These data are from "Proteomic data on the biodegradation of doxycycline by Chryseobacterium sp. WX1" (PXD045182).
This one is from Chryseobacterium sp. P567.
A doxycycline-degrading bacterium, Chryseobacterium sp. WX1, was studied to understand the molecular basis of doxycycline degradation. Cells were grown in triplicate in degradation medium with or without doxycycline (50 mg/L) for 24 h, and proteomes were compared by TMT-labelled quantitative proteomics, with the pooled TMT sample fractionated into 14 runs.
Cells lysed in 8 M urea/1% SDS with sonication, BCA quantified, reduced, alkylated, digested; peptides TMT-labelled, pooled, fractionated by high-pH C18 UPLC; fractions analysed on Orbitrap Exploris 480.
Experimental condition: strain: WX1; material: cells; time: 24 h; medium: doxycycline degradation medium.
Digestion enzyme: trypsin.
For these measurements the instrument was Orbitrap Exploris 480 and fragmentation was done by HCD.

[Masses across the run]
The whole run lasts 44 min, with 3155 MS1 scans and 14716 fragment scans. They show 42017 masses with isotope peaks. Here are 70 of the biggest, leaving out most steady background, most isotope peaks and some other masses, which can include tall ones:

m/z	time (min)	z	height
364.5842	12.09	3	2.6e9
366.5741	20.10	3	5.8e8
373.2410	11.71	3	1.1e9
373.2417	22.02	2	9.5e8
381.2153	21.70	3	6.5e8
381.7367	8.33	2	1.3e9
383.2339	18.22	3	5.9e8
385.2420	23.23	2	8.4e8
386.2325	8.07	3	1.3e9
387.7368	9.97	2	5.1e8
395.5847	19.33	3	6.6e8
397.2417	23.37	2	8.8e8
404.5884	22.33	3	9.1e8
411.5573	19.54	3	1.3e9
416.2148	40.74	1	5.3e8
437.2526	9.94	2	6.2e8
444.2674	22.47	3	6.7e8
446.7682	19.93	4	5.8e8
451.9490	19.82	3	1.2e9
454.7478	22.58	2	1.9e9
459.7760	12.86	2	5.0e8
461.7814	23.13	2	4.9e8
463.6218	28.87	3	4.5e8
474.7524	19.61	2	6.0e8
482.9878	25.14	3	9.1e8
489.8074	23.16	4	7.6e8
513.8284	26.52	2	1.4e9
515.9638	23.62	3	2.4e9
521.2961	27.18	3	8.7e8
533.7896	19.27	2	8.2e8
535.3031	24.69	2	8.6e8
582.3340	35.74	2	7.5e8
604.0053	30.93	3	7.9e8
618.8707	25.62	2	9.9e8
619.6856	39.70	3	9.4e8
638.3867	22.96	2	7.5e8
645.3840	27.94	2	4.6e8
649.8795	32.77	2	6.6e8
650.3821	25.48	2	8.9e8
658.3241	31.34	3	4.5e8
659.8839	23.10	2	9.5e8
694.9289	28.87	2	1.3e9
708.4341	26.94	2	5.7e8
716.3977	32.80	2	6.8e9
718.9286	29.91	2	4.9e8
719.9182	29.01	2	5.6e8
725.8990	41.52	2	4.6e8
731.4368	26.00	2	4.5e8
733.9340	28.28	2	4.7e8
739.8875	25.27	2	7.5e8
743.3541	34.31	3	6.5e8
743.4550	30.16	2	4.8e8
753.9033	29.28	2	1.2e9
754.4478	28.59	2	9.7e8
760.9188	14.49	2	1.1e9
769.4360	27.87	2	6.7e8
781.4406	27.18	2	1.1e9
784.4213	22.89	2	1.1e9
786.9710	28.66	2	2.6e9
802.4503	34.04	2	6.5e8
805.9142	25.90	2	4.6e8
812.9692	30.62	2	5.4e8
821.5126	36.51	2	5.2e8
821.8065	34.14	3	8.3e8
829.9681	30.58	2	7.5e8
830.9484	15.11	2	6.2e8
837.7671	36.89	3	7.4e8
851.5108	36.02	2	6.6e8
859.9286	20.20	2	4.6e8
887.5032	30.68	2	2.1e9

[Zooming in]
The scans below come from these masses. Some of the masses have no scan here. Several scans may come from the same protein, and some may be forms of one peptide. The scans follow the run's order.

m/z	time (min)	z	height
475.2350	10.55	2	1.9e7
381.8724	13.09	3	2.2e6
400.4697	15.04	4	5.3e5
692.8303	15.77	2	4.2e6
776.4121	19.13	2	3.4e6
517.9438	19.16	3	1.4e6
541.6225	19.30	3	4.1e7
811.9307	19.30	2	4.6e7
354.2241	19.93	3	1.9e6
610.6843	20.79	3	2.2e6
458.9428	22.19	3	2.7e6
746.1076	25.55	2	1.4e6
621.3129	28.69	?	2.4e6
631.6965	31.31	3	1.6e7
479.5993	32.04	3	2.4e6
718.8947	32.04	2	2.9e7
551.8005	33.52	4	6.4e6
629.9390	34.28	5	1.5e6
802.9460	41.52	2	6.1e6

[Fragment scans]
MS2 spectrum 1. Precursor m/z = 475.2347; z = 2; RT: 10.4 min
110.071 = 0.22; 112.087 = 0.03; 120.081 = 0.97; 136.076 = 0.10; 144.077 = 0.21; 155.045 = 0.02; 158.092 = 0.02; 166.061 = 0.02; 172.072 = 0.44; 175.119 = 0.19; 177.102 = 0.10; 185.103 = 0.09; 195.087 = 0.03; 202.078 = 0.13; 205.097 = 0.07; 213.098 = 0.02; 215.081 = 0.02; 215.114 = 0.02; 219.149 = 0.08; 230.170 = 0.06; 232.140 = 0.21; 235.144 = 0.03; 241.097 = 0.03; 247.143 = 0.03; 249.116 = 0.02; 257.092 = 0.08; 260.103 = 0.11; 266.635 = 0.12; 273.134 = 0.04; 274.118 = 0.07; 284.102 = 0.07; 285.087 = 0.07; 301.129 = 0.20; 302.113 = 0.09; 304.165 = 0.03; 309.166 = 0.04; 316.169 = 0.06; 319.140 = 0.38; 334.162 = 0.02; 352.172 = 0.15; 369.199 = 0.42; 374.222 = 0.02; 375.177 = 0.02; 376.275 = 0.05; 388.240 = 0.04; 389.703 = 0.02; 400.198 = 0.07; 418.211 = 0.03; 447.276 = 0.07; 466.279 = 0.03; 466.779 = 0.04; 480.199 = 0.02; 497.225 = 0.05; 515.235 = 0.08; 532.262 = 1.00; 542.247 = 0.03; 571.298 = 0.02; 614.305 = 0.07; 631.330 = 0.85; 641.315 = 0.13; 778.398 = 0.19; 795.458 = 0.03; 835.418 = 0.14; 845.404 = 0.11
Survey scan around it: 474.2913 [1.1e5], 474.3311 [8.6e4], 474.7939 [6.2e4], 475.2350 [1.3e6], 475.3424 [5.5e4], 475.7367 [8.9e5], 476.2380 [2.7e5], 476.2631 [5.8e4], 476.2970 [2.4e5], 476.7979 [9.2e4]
ID: NGFVYHGR (0.99)
Assignments: 175.119: y1+ | 232.140: y2+ | 369.199: y3+ | 532.262: y4+ | 266.635: y4++ | 631.330: y5+ | 316.169: y5++ | 778.398: y6+ | 389.703: y6++ | 835.418: y7+ | 172.072: b2+ | 319.140: b3+ | 418.211: b4+ | 158.092: y1-NH3+ | 215.114: y2-NH3+ | 352.172: y3-NH3+ | 515.235: y4-NH3+ | 614.305: y5-NH3+ | 155.045: b2-NH3+ | 301.129: b3-H2O+ | 302.113: b3-NH3+ | 400.198: b4-H2O+ | 144.077: a2+ | 177.102: int. GF-CO | 195.087: int. HG | 205.097: int. GF | 219.149: int. FV-CO | 247.143: int. FV | 304.165: int. GFV | 110.071: imm H | 112.087: imm R-NH3 | 120.081: imm F | 136.076: imm Y

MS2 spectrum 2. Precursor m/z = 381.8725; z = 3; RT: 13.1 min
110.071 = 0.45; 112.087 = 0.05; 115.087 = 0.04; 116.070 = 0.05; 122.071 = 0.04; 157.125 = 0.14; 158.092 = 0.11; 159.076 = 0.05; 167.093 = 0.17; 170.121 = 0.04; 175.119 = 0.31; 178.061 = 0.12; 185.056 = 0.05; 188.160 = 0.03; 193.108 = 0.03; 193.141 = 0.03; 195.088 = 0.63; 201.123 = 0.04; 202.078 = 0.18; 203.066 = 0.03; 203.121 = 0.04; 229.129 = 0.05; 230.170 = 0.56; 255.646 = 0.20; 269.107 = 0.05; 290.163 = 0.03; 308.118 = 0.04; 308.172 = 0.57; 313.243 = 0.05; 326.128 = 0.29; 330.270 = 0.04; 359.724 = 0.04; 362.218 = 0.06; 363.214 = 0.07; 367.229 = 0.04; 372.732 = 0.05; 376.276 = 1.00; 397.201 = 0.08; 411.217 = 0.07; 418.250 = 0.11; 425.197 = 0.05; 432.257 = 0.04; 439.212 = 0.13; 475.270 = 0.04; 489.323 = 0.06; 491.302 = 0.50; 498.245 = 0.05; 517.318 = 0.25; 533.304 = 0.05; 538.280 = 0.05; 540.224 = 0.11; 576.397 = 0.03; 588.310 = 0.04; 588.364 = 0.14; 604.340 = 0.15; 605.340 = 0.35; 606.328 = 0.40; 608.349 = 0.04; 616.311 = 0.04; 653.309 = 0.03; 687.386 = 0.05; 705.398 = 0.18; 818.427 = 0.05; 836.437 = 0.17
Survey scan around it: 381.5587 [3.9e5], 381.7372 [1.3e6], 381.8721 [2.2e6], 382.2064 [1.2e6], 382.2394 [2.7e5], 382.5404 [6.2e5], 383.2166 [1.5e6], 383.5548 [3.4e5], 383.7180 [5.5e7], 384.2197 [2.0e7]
ID: LGHMVDDK(+229.16) (0.99)
Assignments: 376.276: y1+ | 491.302: y2+ | 606.328: y3+ | 705.398: y4+ | 836.437: y5+ | 308.172: b3+ | 439.212: b4+ | 538.280: b5+ | 653.309: b6+ | 687.386: y4-H2O+ | 818.427: y5-H2O+ | 290.163: b3-H2O+ | 411.217: a4+ | 167.093: int. GH-CO | 195.088: int. GH | 269.107: int. HM | 326.128: int. GHM | 425.197: int. GHMV | 110.071: imm H | 230.170: tag ion

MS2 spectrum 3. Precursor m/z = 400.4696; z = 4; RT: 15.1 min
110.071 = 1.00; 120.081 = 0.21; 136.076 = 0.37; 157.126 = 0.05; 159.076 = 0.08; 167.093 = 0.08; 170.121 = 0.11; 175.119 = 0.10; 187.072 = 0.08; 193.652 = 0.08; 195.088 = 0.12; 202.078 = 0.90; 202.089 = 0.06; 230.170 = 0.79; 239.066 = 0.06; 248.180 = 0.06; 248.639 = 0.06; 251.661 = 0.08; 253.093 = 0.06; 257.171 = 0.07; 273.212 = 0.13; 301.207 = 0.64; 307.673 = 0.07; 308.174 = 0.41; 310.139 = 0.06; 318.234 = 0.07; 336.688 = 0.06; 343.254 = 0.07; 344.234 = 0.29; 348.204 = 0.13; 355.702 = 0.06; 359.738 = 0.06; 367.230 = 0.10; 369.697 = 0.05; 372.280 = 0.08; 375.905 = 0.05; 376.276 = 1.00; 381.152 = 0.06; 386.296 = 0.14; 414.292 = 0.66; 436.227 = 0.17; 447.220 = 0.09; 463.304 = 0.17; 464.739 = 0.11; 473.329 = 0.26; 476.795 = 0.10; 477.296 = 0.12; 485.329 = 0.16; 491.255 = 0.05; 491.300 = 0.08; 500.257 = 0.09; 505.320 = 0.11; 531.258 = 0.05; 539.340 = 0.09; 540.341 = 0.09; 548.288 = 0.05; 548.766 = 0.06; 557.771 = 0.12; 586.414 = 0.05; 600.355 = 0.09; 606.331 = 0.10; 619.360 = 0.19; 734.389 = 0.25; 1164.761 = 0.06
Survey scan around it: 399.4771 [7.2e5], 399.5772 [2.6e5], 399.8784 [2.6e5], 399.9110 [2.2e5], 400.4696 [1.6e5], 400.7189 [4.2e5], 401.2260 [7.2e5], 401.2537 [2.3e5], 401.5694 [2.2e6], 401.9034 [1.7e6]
ID: (+229.16)-AIADAGHDNEK(+229.16) (0.99)
Assignments: 376.276: y1+ | 505.320: y2+ | 619.360: y3+ | 734.389: y4+ | 436.227: y5++ | 464.739: y6++ | 500.257: y7++ | 557.771: y8++ | 301.207: b1+ | 414.292: b2+ | 485.329: b3+ | 600.355: b4+ | 491.255: y7-H2O++ | 548.766: y8-H2O++ | 273.212: a1+ | 386.296: a2+ | 159.076: int. AD-CO | 167.093: int. GH-CO | 187.072: int. AD | 195.088: int. GH | 253.093: int. HD | 381.152: int. DAGH | 110.071: imm H | 230.170: tag ion

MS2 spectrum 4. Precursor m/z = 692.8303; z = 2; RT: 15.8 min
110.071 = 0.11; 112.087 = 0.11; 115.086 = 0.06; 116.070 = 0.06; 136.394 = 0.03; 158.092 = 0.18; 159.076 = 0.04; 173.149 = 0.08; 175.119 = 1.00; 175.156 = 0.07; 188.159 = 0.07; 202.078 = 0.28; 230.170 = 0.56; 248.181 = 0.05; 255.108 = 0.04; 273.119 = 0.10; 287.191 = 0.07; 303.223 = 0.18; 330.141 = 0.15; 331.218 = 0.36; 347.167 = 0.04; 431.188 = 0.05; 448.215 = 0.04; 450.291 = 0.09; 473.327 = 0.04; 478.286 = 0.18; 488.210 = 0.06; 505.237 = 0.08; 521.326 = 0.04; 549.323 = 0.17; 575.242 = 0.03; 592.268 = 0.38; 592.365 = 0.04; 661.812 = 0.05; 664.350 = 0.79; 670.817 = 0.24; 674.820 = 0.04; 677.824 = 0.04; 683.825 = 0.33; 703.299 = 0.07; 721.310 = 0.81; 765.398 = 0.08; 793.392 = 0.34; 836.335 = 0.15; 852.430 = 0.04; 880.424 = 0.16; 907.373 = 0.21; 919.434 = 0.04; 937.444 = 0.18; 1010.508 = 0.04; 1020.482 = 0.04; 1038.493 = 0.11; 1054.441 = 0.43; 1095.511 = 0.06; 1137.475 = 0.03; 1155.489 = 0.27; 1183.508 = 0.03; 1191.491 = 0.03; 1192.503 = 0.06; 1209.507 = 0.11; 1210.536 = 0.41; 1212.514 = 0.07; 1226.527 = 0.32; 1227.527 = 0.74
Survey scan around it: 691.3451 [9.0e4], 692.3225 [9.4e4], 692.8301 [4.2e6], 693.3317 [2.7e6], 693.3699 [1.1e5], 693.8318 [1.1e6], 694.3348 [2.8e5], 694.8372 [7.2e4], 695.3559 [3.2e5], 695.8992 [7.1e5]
ID: (+229.16)-TFADESGTGDR (0.99)
Assignments: 175.119: y1+ | 347.167: y3+ | 448.215: y4+ | 505.237: y5+ | 592.268: y6+ | 721.310: y7+ | 836.335: y8+ | 907.373: y9+ | 1054.441: y10+ | 331.218: b1+ | 478.286: b2+ | 549.323: b3+ | 664.350: b4+ | 793.392: b5+ | 880.424: b6+ | 937.444: b7+ | 1038.493: b8+ | 1095.511: b9+ | 1210.536: b10+ | 158.092: y1-NH3+ | 273.119: y2-NH3+ | 330.141: y3-NH3+ | 431.188: y4-NH3+ | 488.210: y5-NH3+ | 575.242: y6-NH3+ | 703.299: y7-H2O+ | 919.434: b7-H2O+ | 1020.482: b8-H2O+ | 303.223: a1+ | 450.291: a2+ | 521.326: a3+ | 765.398: a5+ | 852.430: a6+ | 683.825: precursor-H2O++ | 159.076: int. GT | 112.087: imm R-NH3 | 230.170: tag ion

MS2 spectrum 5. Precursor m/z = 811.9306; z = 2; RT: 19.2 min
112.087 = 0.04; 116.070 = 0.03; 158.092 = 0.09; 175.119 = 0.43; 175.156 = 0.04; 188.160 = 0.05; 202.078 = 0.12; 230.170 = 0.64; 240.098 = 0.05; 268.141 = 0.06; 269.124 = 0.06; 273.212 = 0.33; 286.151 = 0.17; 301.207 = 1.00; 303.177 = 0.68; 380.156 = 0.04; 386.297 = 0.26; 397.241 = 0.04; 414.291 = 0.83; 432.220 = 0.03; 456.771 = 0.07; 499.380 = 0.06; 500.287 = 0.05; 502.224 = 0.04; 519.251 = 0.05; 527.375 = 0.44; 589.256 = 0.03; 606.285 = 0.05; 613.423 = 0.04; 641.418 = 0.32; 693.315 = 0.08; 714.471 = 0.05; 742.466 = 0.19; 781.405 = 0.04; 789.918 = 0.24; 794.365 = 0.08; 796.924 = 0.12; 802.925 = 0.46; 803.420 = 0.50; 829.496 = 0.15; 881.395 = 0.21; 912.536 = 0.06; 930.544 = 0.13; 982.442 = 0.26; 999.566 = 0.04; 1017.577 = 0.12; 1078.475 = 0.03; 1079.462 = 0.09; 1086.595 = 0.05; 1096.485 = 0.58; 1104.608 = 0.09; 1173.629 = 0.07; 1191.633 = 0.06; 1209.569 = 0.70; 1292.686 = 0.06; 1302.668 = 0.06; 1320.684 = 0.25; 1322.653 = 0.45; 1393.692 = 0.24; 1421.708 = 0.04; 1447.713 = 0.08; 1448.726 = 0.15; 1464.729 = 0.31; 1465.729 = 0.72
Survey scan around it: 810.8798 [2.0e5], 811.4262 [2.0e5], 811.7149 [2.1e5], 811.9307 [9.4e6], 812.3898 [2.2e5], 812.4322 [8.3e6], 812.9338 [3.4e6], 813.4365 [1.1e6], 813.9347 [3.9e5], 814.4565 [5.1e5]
ID: (+229.16)-AILNTSTSSSEQR (0.99)
Assignments: 175.119: y1+ | 303.177: y2+ | 432.220: y3+ | 519.251: y4+ | 606.285: y5+ | 693.315: y6+ | 794.365: y7+ | 881.395: y8+ | 982.442: y9+ | 1096.485: y10+ | 1209.569: y11+ | 1322.653: y12+ | 301.207: b1+ | 414.291: b2+ | 527.375: b3+ | 641.418: b4+ | 742.466: b5+ | 829.496: b6+ | 930.544: b7+ | 1017.577: b8+ | 1104.608: b9+ | 1191.633: b10+ | 1320.684: b11+ | 158.092: y1-NH3+ | 286.151: y2-NH3+ | 502.224: y4-NH3+ | 589.256: y5-NH3+ | 1078.475: y10-H2O+ | 1079.462: y10-NH3+ | 912.536: b7-H2O+ | 999.566: b8-H2O+ | 1086.595: b9-H2O+ | 1173.629: b10-H2O+ | 1302.668: b11-H2O+ | 273.212: a1+ | 386.297: a2+ | 499.380: a3+ | 613.423: a4+ | 714.471: a5+ | 1292.686: a11+ | 802.925: precursor-H2O++ | 803.420: precursor-NH3++ | 112.087: imm R-NH3 | 230.170: tag ion

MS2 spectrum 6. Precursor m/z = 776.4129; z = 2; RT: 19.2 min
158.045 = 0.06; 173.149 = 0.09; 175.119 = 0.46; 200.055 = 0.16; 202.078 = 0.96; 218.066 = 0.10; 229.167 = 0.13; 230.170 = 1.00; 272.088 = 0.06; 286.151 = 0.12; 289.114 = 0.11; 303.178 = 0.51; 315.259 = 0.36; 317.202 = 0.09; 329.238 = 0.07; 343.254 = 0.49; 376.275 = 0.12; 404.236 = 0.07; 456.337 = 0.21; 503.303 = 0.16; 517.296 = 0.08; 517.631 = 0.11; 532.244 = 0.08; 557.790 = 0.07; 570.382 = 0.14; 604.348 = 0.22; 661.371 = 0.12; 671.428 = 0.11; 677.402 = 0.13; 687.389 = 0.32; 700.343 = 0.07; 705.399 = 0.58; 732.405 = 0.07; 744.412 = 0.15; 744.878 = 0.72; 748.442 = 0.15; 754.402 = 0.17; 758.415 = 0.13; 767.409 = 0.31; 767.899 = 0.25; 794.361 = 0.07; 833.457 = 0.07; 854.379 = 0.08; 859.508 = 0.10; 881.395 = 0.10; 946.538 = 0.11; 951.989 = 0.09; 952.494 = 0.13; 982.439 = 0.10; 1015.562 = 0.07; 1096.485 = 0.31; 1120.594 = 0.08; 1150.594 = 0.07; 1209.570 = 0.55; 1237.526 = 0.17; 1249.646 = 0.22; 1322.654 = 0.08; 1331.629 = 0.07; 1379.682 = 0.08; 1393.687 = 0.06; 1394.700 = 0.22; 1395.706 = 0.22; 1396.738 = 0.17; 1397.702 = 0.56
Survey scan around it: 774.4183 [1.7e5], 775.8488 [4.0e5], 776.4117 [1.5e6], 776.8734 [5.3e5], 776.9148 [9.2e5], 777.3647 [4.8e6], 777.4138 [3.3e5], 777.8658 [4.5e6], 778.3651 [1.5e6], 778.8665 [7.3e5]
Relative to scan 5, the neutral mass is about 71.04 Da lighter. Shared peaks include that scan's y1+, y2+, y7+, y8+, y9+, y10+ and y11+. Moved by the same mass: that scan's b2+ to 343.254 (b1+ here), b3+ to 456.337 (b2+ here), b4+ to 570.382 (b3+ here), b5+ to 671.428 (b4+ here), b7+ to 859.508 (b6+ here).
ID: (+229.16)-ILNTSTSSSEQR (0.99)
Assignments: 175.119: y1+ | 303.178: y2+ | 794.361: y7+ | 881.395: y8+ | 982.439: y9+ | 1096.485: y10+ | 1209.570: y11+ | 343.254: b1+ | 456.337: b2+ | 570.382: b3+ | 671.428: b4+ | 859.508: b6+ | 946.538: b7+ | 1120.594: b9+ | 1249.646: b10+ | 286.151: y2-NH3+ | 1015.562: b8-H2O+ | 315.259: a1+ | 767.409: precursor-H2O++ | 767.899: precursor-NH3++ | 230.170: tag ion

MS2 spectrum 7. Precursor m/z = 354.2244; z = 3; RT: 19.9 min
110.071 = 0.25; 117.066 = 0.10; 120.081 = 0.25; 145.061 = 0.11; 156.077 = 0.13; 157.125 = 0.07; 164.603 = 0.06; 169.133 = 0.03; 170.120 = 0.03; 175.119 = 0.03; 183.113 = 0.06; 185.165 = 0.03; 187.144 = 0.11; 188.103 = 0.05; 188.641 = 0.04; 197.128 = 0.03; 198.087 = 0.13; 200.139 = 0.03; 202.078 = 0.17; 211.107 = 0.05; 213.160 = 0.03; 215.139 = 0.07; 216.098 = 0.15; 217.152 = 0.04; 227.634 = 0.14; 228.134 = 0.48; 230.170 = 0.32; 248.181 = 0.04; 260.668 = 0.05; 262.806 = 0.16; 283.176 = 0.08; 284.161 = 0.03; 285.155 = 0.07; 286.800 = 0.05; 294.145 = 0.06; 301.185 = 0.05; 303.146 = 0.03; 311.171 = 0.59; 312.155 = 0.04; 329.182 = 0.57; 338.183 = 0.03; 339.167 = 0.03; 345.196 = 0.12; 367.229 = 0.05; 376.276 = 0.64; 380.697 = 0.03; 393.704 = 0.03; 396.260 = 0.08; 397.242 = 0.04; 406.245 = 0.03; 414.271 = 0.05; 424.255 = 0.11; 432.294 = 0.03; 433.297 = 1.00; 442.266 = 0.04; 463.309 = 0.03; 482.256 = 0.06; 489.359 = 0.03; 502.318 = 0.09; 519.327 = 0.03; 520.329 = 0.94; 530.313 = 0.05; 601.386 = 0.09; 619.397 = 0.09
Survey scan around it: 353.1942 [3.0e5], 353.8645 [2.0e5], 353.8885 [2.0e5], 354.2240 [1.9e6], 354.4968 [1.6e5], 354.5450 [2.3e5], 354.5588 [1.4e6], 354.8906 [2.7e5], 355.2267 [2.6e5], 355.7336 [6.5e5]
ID: LNTLVSGK(+229.16) (0.99)
Assignments: 376.276: y1+ | 188.641: y1++ | 433.297: y2+ | 217.152: y2++ | 520.329: y3+ | 260.668: y3++ | 619.397: y4+ | 228.134: b2+ | 329.182: b3+ | 442.266: b4+ | 502.318: y3-H2O+ | 601.386: y4-H2O+ | 211.107: b2-NH3+ | 311.171: b3-H2O+ | 312.155: b3-NH3+ | 424.255: b4-H2O+ | 200.139: a2+ | 301.185: a3+ | 414.271: a4+ | 117.066: int. SG-CO | 145.061: int. SG | 185.165: int. LV-CO | 187.144: int. TL-CO | 188.103: int. NT-CO | 197.128: int. TL-H2O | 198.087: int. NT-H2O | 213.160: int. LV | 215.139: int. TL | 216.098: int. NT | 230.170: tag ion

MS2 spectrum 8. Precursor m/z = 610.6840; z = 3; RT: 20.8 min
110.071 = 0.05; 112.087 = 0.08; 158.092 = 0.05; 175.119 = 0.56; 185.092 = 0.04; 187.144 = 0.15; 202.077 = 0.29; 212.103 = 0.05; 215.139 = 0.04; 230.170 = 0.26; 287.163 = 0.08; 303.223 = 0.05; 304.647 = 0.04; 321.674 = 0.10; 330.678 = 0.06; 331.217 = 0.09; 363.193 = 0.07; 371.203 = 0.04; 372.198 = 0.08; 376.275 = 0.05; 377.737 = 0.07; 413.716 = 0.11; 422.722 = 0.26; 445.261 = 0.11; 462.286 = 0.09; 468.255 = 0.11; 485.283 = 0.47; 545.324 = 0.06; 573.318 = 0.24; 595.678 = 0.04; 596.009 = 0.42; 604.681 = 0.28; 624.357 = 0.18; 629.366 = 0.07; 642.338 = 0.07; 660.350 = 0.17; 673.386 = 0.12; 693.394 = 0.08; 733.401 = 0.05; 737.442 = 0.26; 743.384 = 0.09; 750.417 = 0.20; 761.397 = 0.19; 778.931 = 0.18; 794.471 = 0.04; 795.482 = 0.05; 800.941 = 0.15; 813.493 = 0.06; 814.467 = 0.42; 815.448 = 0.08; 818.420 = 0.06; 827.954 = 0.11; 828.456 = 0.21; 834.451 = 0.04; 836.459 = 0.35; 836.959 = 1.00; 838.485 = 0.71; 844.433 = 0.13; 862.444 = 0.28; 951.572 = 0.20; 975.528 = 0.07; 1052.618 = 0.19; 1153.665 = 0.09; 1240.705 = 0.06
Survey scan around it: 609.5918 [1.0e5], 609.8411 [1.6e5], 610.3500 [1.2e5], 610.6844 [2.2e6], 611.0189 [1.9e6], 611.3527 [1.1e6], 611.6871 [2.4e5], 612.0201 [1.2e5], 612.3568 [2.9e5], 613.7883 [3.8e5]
ID: (+229.16)-TNQSTTITLRPNVR (0.99)
Assignments: 175.119: y1+ | 485.283: y4+ | 377.737: y6++ | 629.366: y11++ | 693.394: y12++ | 750.417: y13++ | 331.217: b1+ | 445.261: b2+ | 573.318: b3+ | 660.350: b4+ | 761.397: b5+ | 862.444: b6+ | 975.528: b7+ | 673.386: b10++ | 778.931: b12++ | 158.092: y1-NH3+ | 371.203: y3-NH3+ | 468.255: y4-NH3+ | 624.357: y5-NH3+ | 737.442: y6-NH3+ | 838.485: y7-NH3+ | 951.572: y8-NH3+ | 1052.618: y9-NH3+ | 1153.665: y10-NH3+ | 1240.705: y11-NH3+ | 642.338: b4-H2O+ | 743.384: b5-H2O+ | 844.433: b6-H2O+ | 303.223: a1+ | 545.324: a3+ | 733.401: a5+ | 834.451: a6+ | 604.681: precursor-H2O+++ | 187.144: int. TI-CO | 212.103: int. PN | 215.139: int. TI | 112.087: imm R-NH3 | 230.170: tag ion

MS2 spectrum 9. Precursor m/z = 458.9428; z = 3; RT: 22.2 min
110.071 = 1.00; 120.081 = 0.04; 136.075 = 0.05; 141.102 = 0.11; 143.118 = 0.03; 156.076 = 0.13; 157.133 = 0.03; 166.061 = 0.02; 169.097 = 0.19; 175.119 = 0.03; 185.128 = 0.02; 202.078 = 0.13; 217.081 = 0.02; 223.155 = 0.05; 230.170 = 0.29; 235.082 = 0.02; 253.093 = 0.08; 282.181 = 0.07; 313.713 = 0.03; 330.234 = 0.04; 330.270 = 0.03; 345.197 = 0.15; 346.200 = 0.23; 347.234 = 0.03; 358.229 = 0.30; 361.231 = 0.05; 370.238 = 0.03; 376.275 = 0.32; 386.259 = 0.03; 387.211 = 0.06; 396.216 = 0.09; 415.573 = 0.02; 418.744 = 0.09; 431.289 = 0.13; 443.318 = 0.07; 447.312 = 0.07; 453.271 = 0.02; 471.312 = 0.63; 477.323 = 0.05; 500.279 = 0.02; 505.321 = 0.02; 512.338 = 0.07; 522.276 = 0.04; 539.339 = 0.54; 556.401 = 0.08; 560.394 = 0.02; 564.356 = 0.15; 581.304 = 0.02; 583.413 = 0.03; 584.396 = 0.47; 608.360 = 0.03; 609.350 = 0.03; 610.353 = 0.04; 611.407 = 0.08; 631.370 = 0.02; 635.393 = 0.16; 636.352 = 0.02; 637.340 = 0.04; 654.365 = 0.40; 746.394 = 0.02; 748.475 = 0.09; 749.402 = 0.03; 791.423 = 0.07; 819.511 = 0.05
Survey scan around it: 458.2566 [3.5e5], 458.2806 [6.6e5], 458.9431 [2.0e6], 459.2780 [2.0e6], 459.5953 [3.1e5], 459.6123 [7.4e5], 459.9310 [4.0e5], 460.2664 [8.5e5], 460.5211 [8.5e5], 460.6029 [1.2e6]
ID: (+229.16)-QLIHN(+0.98)YK(+229.16) (0.99)
Assignments: 376.275: y1+ | 539.339: y2+ | 654.365: y3+ | 791.423: y4+ | 396.216: y4++ | 358.229: b1+ | 471.312: b2+ | 584.396: b3+ | 361.231: b4++ | 418.744: b5++ | 500.279: b6++ | 636.352: y3-H2O+ | 637.340: y3-NH3+ | 330.234: a1+ | 443.318: a2+ | 556.401: a3+ | 453.271: precursor-NH3+++ | 253.093: int. HN(+0.98) | 110.071: imm H | 136.075: imm Y | 230.170: tag ion

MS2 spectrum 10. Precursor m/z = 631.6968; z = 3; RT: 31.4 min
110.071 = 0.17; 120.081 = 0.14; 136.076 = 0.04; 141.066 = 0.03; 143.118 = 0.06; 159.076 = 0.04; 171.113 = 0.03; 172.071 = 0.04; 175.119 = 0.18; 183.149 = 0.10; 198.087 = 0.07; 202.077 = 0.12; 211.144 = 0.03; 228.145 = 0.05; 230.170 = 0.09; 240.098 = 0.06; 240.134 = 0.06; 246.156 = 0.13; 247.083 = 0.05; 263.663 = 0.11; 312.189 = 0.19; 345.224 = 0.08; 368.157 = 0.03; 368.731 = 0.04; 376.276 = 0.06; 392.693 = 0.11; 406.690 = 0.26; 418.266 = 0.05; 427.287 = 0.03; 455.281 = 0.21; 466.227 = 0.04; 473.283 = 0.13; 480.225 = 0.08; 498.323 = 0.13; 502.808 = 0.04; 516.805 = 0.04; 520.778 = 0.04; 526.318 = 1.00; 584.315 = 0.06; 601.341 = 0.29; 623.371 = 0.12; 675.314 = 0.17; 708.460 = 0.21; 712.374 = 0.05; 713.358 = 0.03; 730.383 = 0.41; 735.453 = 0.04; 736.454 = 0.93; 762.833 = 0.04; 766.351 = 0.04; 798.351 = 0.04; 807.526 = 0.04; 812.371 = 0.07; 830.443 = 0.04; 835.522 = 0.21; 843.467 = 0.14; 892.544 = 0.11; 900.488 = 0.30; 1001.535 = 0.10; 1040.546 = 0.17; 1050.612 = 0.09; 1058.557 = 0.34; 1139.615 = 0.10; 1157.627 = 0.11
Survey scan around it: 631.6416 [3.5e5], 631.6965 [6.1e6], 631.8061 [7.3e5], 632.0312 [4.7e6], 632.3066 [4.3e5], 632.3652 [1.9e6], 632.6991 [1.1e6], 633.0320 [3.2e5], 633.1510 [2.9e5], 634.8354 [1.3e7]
ID: (+229.16)-PQAPIVGTGLEQQVAR (0.99)
Assignments: 175.119: y1+ | 246.156: y2+ | 345.224: y3+ | 473.283: y4+ | 601.341: y5+ | 730.383: y6+ | 843.467: y7+ | 900.488: y8+ | 1001.535: y9+ | 1058.557: y10+ | 1157.627: y11+ | 455.281: b2+ | 526.318: b3+ | 623.371: b4+ | 736.454: b5+ | 835.522: b6+ | 892.544: b7+ | 1050.612: b9+ | 228.145: y2-H2O+ | 584.315: y5-NH3+ | 712.374: y6-H2O+ | 713.358: y6-NH3+ | 1040.546: y10-H2O+ | 520.778: y10-H2O++ | 1139.615: y11-H2O+ | 427.287: a2+ | 498.323: a3+ | 708.460: a5+ | 807.526: a6+ | 141.066: int. GT-H2O | 143.118: int. GL-CO | 159.076: int. GT | 171.113: int. GL | 183.149: int. PI-CO | 211.144: int. PI | 230.170: tag ion

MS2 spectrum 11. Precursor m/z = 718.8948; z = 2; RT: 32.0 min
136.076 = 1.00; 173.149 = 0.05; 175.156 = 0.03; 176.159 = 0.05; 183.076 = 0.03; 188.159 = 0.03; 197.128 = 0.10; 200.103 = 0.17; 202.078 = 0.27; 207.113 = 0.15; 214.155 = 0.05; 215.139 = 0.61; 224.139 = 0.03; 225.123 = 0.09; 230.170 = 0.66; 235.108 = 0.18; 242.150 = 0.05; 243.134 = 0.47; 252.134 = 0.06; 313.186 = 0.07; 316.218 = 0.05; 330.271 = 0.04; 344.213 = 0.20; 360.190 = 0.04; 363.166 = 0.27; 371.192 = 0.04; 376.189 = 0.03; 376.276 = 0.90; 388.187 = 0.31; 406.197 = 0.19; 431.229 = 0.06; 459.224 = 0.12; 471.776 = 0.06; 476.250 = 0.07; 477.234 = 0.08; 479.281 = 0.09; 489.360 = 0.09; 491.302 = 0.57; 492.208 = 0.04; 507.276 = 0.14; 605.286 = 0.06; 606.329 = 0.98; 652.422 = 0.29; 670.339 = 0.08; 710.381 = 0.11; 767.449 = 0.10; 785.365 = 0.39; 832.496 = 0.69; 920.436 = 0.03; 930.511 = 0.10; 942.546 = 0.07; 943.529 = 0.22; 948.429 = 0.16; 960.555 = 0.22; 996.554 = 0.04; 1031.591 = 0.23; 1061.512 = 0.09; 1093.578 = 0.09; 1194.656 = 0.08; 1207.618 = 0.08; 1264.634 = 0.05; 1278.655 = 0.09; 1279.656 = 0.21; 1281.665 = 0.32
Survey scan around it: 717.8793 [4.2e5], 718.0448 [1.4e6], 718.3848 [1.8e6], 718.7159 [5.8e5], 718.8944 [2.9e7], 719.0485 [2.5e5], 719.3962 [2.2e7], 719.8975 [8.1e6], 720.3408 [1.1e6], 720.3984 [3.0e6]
ID: EIYAQLIDDK(+229.16) (0.99)
Assignments: 376.276: y1+ | 491.302: y2+ | 606.329: y3+ | 832.496: y5+ | 960.555: y6+ | 1031.591: y7+ | 1194.656: y8+ | 243.134: b2+ | 406.197: b3+ | 477.234: b4+ | 605.286: b5+ | 1061.512: b9+ | 942.546: y6-H2O+ | 943.529: y6-NH3+ | 471.776: y6-H2O++ | 225.123: b2-H2O+ | 388.187: b3-H2O+ | 459.224: b4-H2O+ | 215.139: a2+ | 710.381: precursor-NH3++ | 200.103: int. AQ | 207.113: int. YA-CO | 214.155: int. QL-CO | 235.108: int. YA | 242.150: int. QL | 313.186: int. AQL | 363.166: int. YAQ | 476.250: int. IYAQ | 136.076: imm Y | 230.170: tag ion

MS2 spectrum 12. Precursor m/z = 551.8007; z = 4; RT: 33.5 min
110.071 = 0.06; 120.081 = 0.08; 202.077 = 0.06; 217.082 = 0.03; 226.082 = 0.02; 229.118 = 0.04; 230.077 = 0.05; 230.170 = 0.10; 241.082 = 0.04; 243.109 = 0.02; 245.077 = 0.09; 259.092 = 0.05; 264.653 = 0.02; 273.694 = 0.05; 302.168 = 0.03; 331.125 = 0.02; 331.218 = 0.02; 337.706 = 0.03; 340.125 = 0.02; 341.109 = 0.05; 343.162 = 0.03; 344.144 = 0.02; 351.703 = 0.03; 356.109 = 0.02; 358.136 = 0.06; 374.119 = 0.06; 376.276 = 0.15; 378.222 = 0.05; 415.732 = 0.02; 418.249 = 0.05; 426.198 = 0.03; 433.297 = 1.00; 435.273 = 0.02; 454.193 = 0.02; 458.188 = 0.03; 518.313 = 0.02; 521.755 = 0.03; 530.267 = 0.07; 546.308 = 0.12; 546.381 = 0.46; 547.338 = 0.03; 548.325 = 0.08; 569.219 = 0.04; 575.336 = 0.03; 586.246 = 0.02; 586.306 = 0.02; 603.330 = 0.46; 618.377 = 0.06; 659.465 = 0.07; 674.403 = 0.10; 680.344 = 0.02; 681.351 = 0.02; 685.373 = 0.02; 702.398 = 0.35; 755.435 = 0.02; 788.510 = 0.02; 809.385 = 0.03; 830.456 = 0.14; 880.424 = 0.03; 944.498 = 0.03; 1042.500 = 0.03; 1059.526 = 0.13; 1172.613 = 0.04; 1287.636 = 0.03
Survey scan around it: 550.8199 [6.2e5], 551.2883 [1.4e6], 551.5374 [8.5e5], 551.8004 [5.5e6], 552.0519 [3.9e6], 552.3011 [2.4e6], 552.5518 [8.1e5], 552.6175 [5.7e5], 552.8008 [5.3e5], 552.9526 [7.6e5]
ID: (+229.16)-TSQGVQNDLDEEIIGK(+229.16) (0.99)
Assignments: 376.276: y1+ | 433.297: y2+ | 546.381: y3+ | 273.694: y3++ | 659.465: y4+ | 788.510: y5+ | 331.218: b1+ | 418.249: b2+ | 546.308: b3+ | 603.330: b4+ | 702.398: b5+ | 830.456: b6+ | 944.498: b7+ | 1059.526: b8+ | 1172.613: b9+ | 1287.636: b10+ | 586.306: b4-NH3+ | 685.373: b5-NH3+ | 1042.500: b8-NH3+ | 518.313: a3+ | 575.336: a4+ | 674.403: a5+ | 217.082: int. DE-CO | 229.118: int. DL | 230.077: int. ND | 241.082: int. EE-H2O | 243.109: int. QN | 245.077: int. DE | 259.092: int. EE | 343.162: int. NDL | 344.144: int. DLD | 356.109: int. DEE-H2O | 358.136: int. QND | 374.119: int. DEE | 458.188: int. NDLD | 230.170: tag ion

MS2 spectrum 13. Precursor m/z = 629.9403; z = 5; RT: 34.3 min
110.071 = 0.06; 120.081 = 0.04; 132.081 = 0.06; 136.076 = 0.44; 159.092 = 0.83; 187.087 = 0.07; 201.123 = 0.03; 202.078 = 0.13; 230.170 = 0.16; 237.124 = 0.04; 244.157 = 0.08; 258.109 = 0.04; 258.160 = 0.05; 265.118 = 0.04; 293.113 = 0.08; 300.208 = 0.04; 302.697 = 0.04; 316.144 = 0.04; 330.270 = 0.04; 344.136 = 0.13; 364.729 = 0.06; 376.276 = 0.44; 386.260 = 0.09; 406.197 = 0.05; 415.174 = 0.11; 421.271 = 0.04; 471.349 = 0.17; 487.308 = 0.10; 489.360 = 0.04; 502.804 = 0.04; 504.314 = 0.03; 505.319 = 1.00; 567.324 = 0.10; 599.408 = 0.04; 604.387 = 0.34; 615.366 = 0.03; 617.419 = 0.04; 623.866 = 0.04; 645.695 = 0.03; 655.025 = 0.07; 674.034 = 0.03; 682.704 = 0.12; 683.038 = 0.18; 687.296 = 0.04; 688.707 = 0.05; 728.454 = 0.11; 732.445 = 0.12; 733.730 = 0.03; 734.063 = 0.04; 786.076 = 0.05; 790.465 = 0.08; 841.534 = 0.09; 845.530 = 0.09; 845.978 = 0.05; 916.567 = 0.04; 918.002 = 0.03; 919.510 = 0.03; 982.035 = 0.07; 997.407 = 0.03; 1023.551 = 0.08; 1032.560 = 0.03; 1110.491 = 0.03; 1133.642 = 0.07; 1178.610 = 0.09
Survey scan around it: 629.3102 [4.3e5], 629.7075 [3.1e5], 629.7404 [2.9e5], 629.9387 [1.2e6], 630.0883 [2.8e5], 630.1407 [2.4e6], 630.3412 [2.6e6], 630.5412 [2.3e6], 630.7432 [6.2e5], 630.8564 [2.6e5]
ID: LK(+229.16)QELYEIIGHHSGQTYEWVEK(+229.16) (0.99)
Assignments: 376.276: y1+ | 505.319: y2+ | 604.387: y3+ | 302.697: y3++ | 790.465: y4+ | 919.510: y5+ | 471.349: b2+ | 599.408: b3+ | 300.208: b3++ | 728.454: b4+ | 364.729: b4++ | 841.534: b5+ | 421.271: b5++ | 502.804: b6++ | 1133.642: b7+ | 567.324: b7++ | 623.866: b8++ | 845.978: b12++ | 918.002: b14++ | 982.035: b15++ | 655.025: b15+++ | 1032.560: b16++ | 688.707: b16+++ | 1178.610: b18++ | 786.076: b18+++ | 487.308: y2-H2O+ | 244.157: y2-H2O++ | 1023.551: b16-H2O++ | 237.124: int. TY-CO | 258.109: int. QE | 265.118: int. TY | 293.113: int. YE | 406.197: int. ELY | 615.366: int. K(+229.16)QE | 110.071: imm H | 136.076: imm Y | 159.092: imm W | 230.170: tag ion

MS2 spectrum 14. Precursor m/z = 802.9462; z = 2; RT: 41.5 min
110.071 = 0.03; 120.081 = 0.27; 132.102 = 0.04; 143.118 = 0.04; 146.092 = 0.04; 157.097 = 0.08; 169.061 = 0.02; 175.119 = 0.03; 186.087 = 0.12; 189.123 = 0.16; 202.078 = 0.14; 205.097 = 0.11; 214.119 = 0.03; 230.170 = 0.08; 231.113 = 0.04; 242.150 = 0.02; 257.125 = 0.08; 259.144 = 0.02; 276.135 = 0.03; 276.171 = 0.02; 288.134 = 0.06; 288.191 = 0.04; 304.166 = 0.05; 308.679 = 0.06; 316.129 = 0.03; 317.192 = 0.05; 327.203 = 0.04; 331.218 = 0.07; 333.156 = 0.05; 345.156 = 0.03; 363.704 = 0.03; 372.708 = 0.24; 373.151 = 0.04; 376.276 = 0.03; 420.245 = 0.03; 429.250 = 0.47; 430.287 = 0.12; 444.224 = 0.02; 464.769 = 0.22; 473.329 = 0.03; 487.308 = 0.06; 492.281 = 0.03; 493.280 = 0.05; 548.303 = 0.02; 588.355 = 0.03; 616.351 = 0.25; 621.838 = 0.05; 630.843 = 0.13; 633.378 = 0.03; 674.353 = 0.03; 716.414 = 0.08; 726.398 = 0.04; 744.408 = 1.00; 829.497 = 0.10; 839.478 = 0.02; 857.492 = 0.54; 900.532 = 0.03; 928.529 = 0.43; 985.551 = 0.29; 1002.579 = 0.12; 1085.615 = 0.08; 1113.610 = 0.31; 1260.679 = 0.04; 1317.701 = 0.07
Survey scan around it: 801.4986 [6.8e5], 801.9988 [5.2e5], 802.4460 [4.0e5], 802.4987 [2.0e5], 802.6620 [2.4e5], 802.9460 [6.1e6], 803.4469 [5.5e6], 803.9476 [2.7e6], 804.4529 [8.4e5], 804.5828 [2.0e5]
ID: (+229.16)-TVGEQLAGQFGVGL (0.99)
Assignments: 132.102: y1+ | 189.123: y2+ | 288.191: y3+ | 492.281: y5+ | 331.218: b1+ | 430.287: b2+ | 487.308: b3+ | 616.351: b4+ | 744.408: b5+ | 857.492: b6+ | 928.529: b7+ | 985.551: b8+ | 1113.610: b9+ | 1260.679: b10+ | 1317.701: b11+ | 327.203: y4-H2O+ | 726.398: b5-H2O+ | 839.478: b6-H2O+ | 588.355: a4+ | 716.414: a5+ | 829.497: a6+ | 900.532: a7+ | 1085.615: a9+ | 157.097: int. VG | 186.087: int. GQ | 205.097: int. FG | 214.119: int. GVG | 242.150: int. QL | 257.125: int. AGQ | 276.135: int. QF | 304.166: int. FGV | 333.156: int. GQF | 120.081: imm F | 230.170: tag ion

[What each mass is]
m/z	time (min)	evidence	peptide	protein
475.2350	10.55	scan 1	NGFVYHGR	rplR
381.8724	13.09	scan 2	LGHMVDDK(+229.16)	rpoB
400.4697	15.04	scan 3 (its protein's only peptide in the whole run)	(+229.16)-AIADAGHDNEK(+229.16)	TonB-dependent receptor (A0A411DRF8) (rests on one peptide)
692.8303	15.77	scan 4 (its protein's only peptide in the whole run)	(+229.16)-TFADESGTGDR	DUF5689 domain-containing protein (A0A411DR90) (rests on one peptide)
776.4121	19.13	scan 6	(+229.16)-ILNTSTSSSEQR	T9SS C-terminal target domain-containing protein (A0A411DTV6)
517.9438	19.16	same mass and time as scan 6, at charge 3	(+229.16)-ILNTSTSSSEQR	T9SS C-terminal target domain-containing protein (A0A411DTV6)
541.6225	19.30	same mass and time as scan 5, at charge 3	(+229.16)-AILNTSTSSSEQR	T9SS C-terminal target domain-containing protein (A0A411DTV6)
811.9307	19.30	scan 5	(+229.16)-AILNTSTSSSEQR	T9SS C-terminal target domain-containing protein (A0A411DTV6)
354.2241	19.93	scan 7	LNTLVSGK(+229.16)	rpoB
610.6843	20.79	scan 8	(+229.16)-TNQSTTITLRPNVR	rpoB
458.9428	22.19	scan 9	(+229.16)-QLIHN(+0.98)YK(+229.16)	rpoB
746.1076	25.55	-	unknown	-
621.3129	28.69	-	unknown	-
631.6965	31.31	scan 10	(+229.16)-PQAPIVGTGLEQQVAR	rpoB
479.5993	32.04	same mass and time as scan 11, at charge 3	EIYAQLIDDK(+229.16)	rplR
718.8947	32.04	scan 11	EIYAQLIDDK(+229.16)	rplR
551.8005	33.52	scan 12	(+229.16)-TSQGVQNDLDEEIIGK(+229.16)	rpoB
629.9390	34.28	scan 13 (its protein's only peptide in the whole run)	LK(+229.16)QELYEIIGHHSGQTYEWVEK(+229.16)	clpP (rests on one peptide)
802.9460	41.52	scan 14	(+229.16)-TVGEQLAGQFGVGL	rpoB

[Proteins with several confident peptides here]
- Scans 1 and 11: 2 peptides of Large ribosomal subunit protein uL18 (rplR, A0AAD1DW15, Chryseobacterium indologenes). These scans cover residues 37-46 and 95-102 of its 117 residues.
- Scans 2, 7, 8, 9, 10, 12 and 14: 7 peptides of DNA-directed RNA polymerase subunit beta (rpoB, A0A1Z3W4T4, Chryseobacterium indologenes). These scans cover residues 418-431, 660-675, 727-740, 941-964, 999-1005 and 1167-1174 of its 1273 residues.
- Scans 5 and 6: 2 peptides of T9SS C-terminal target domain-containing protein (EU348_22255, A0A411DTV6, Chryseobacterium indologenes). These scans cover residues 72-84 of its 227 residues.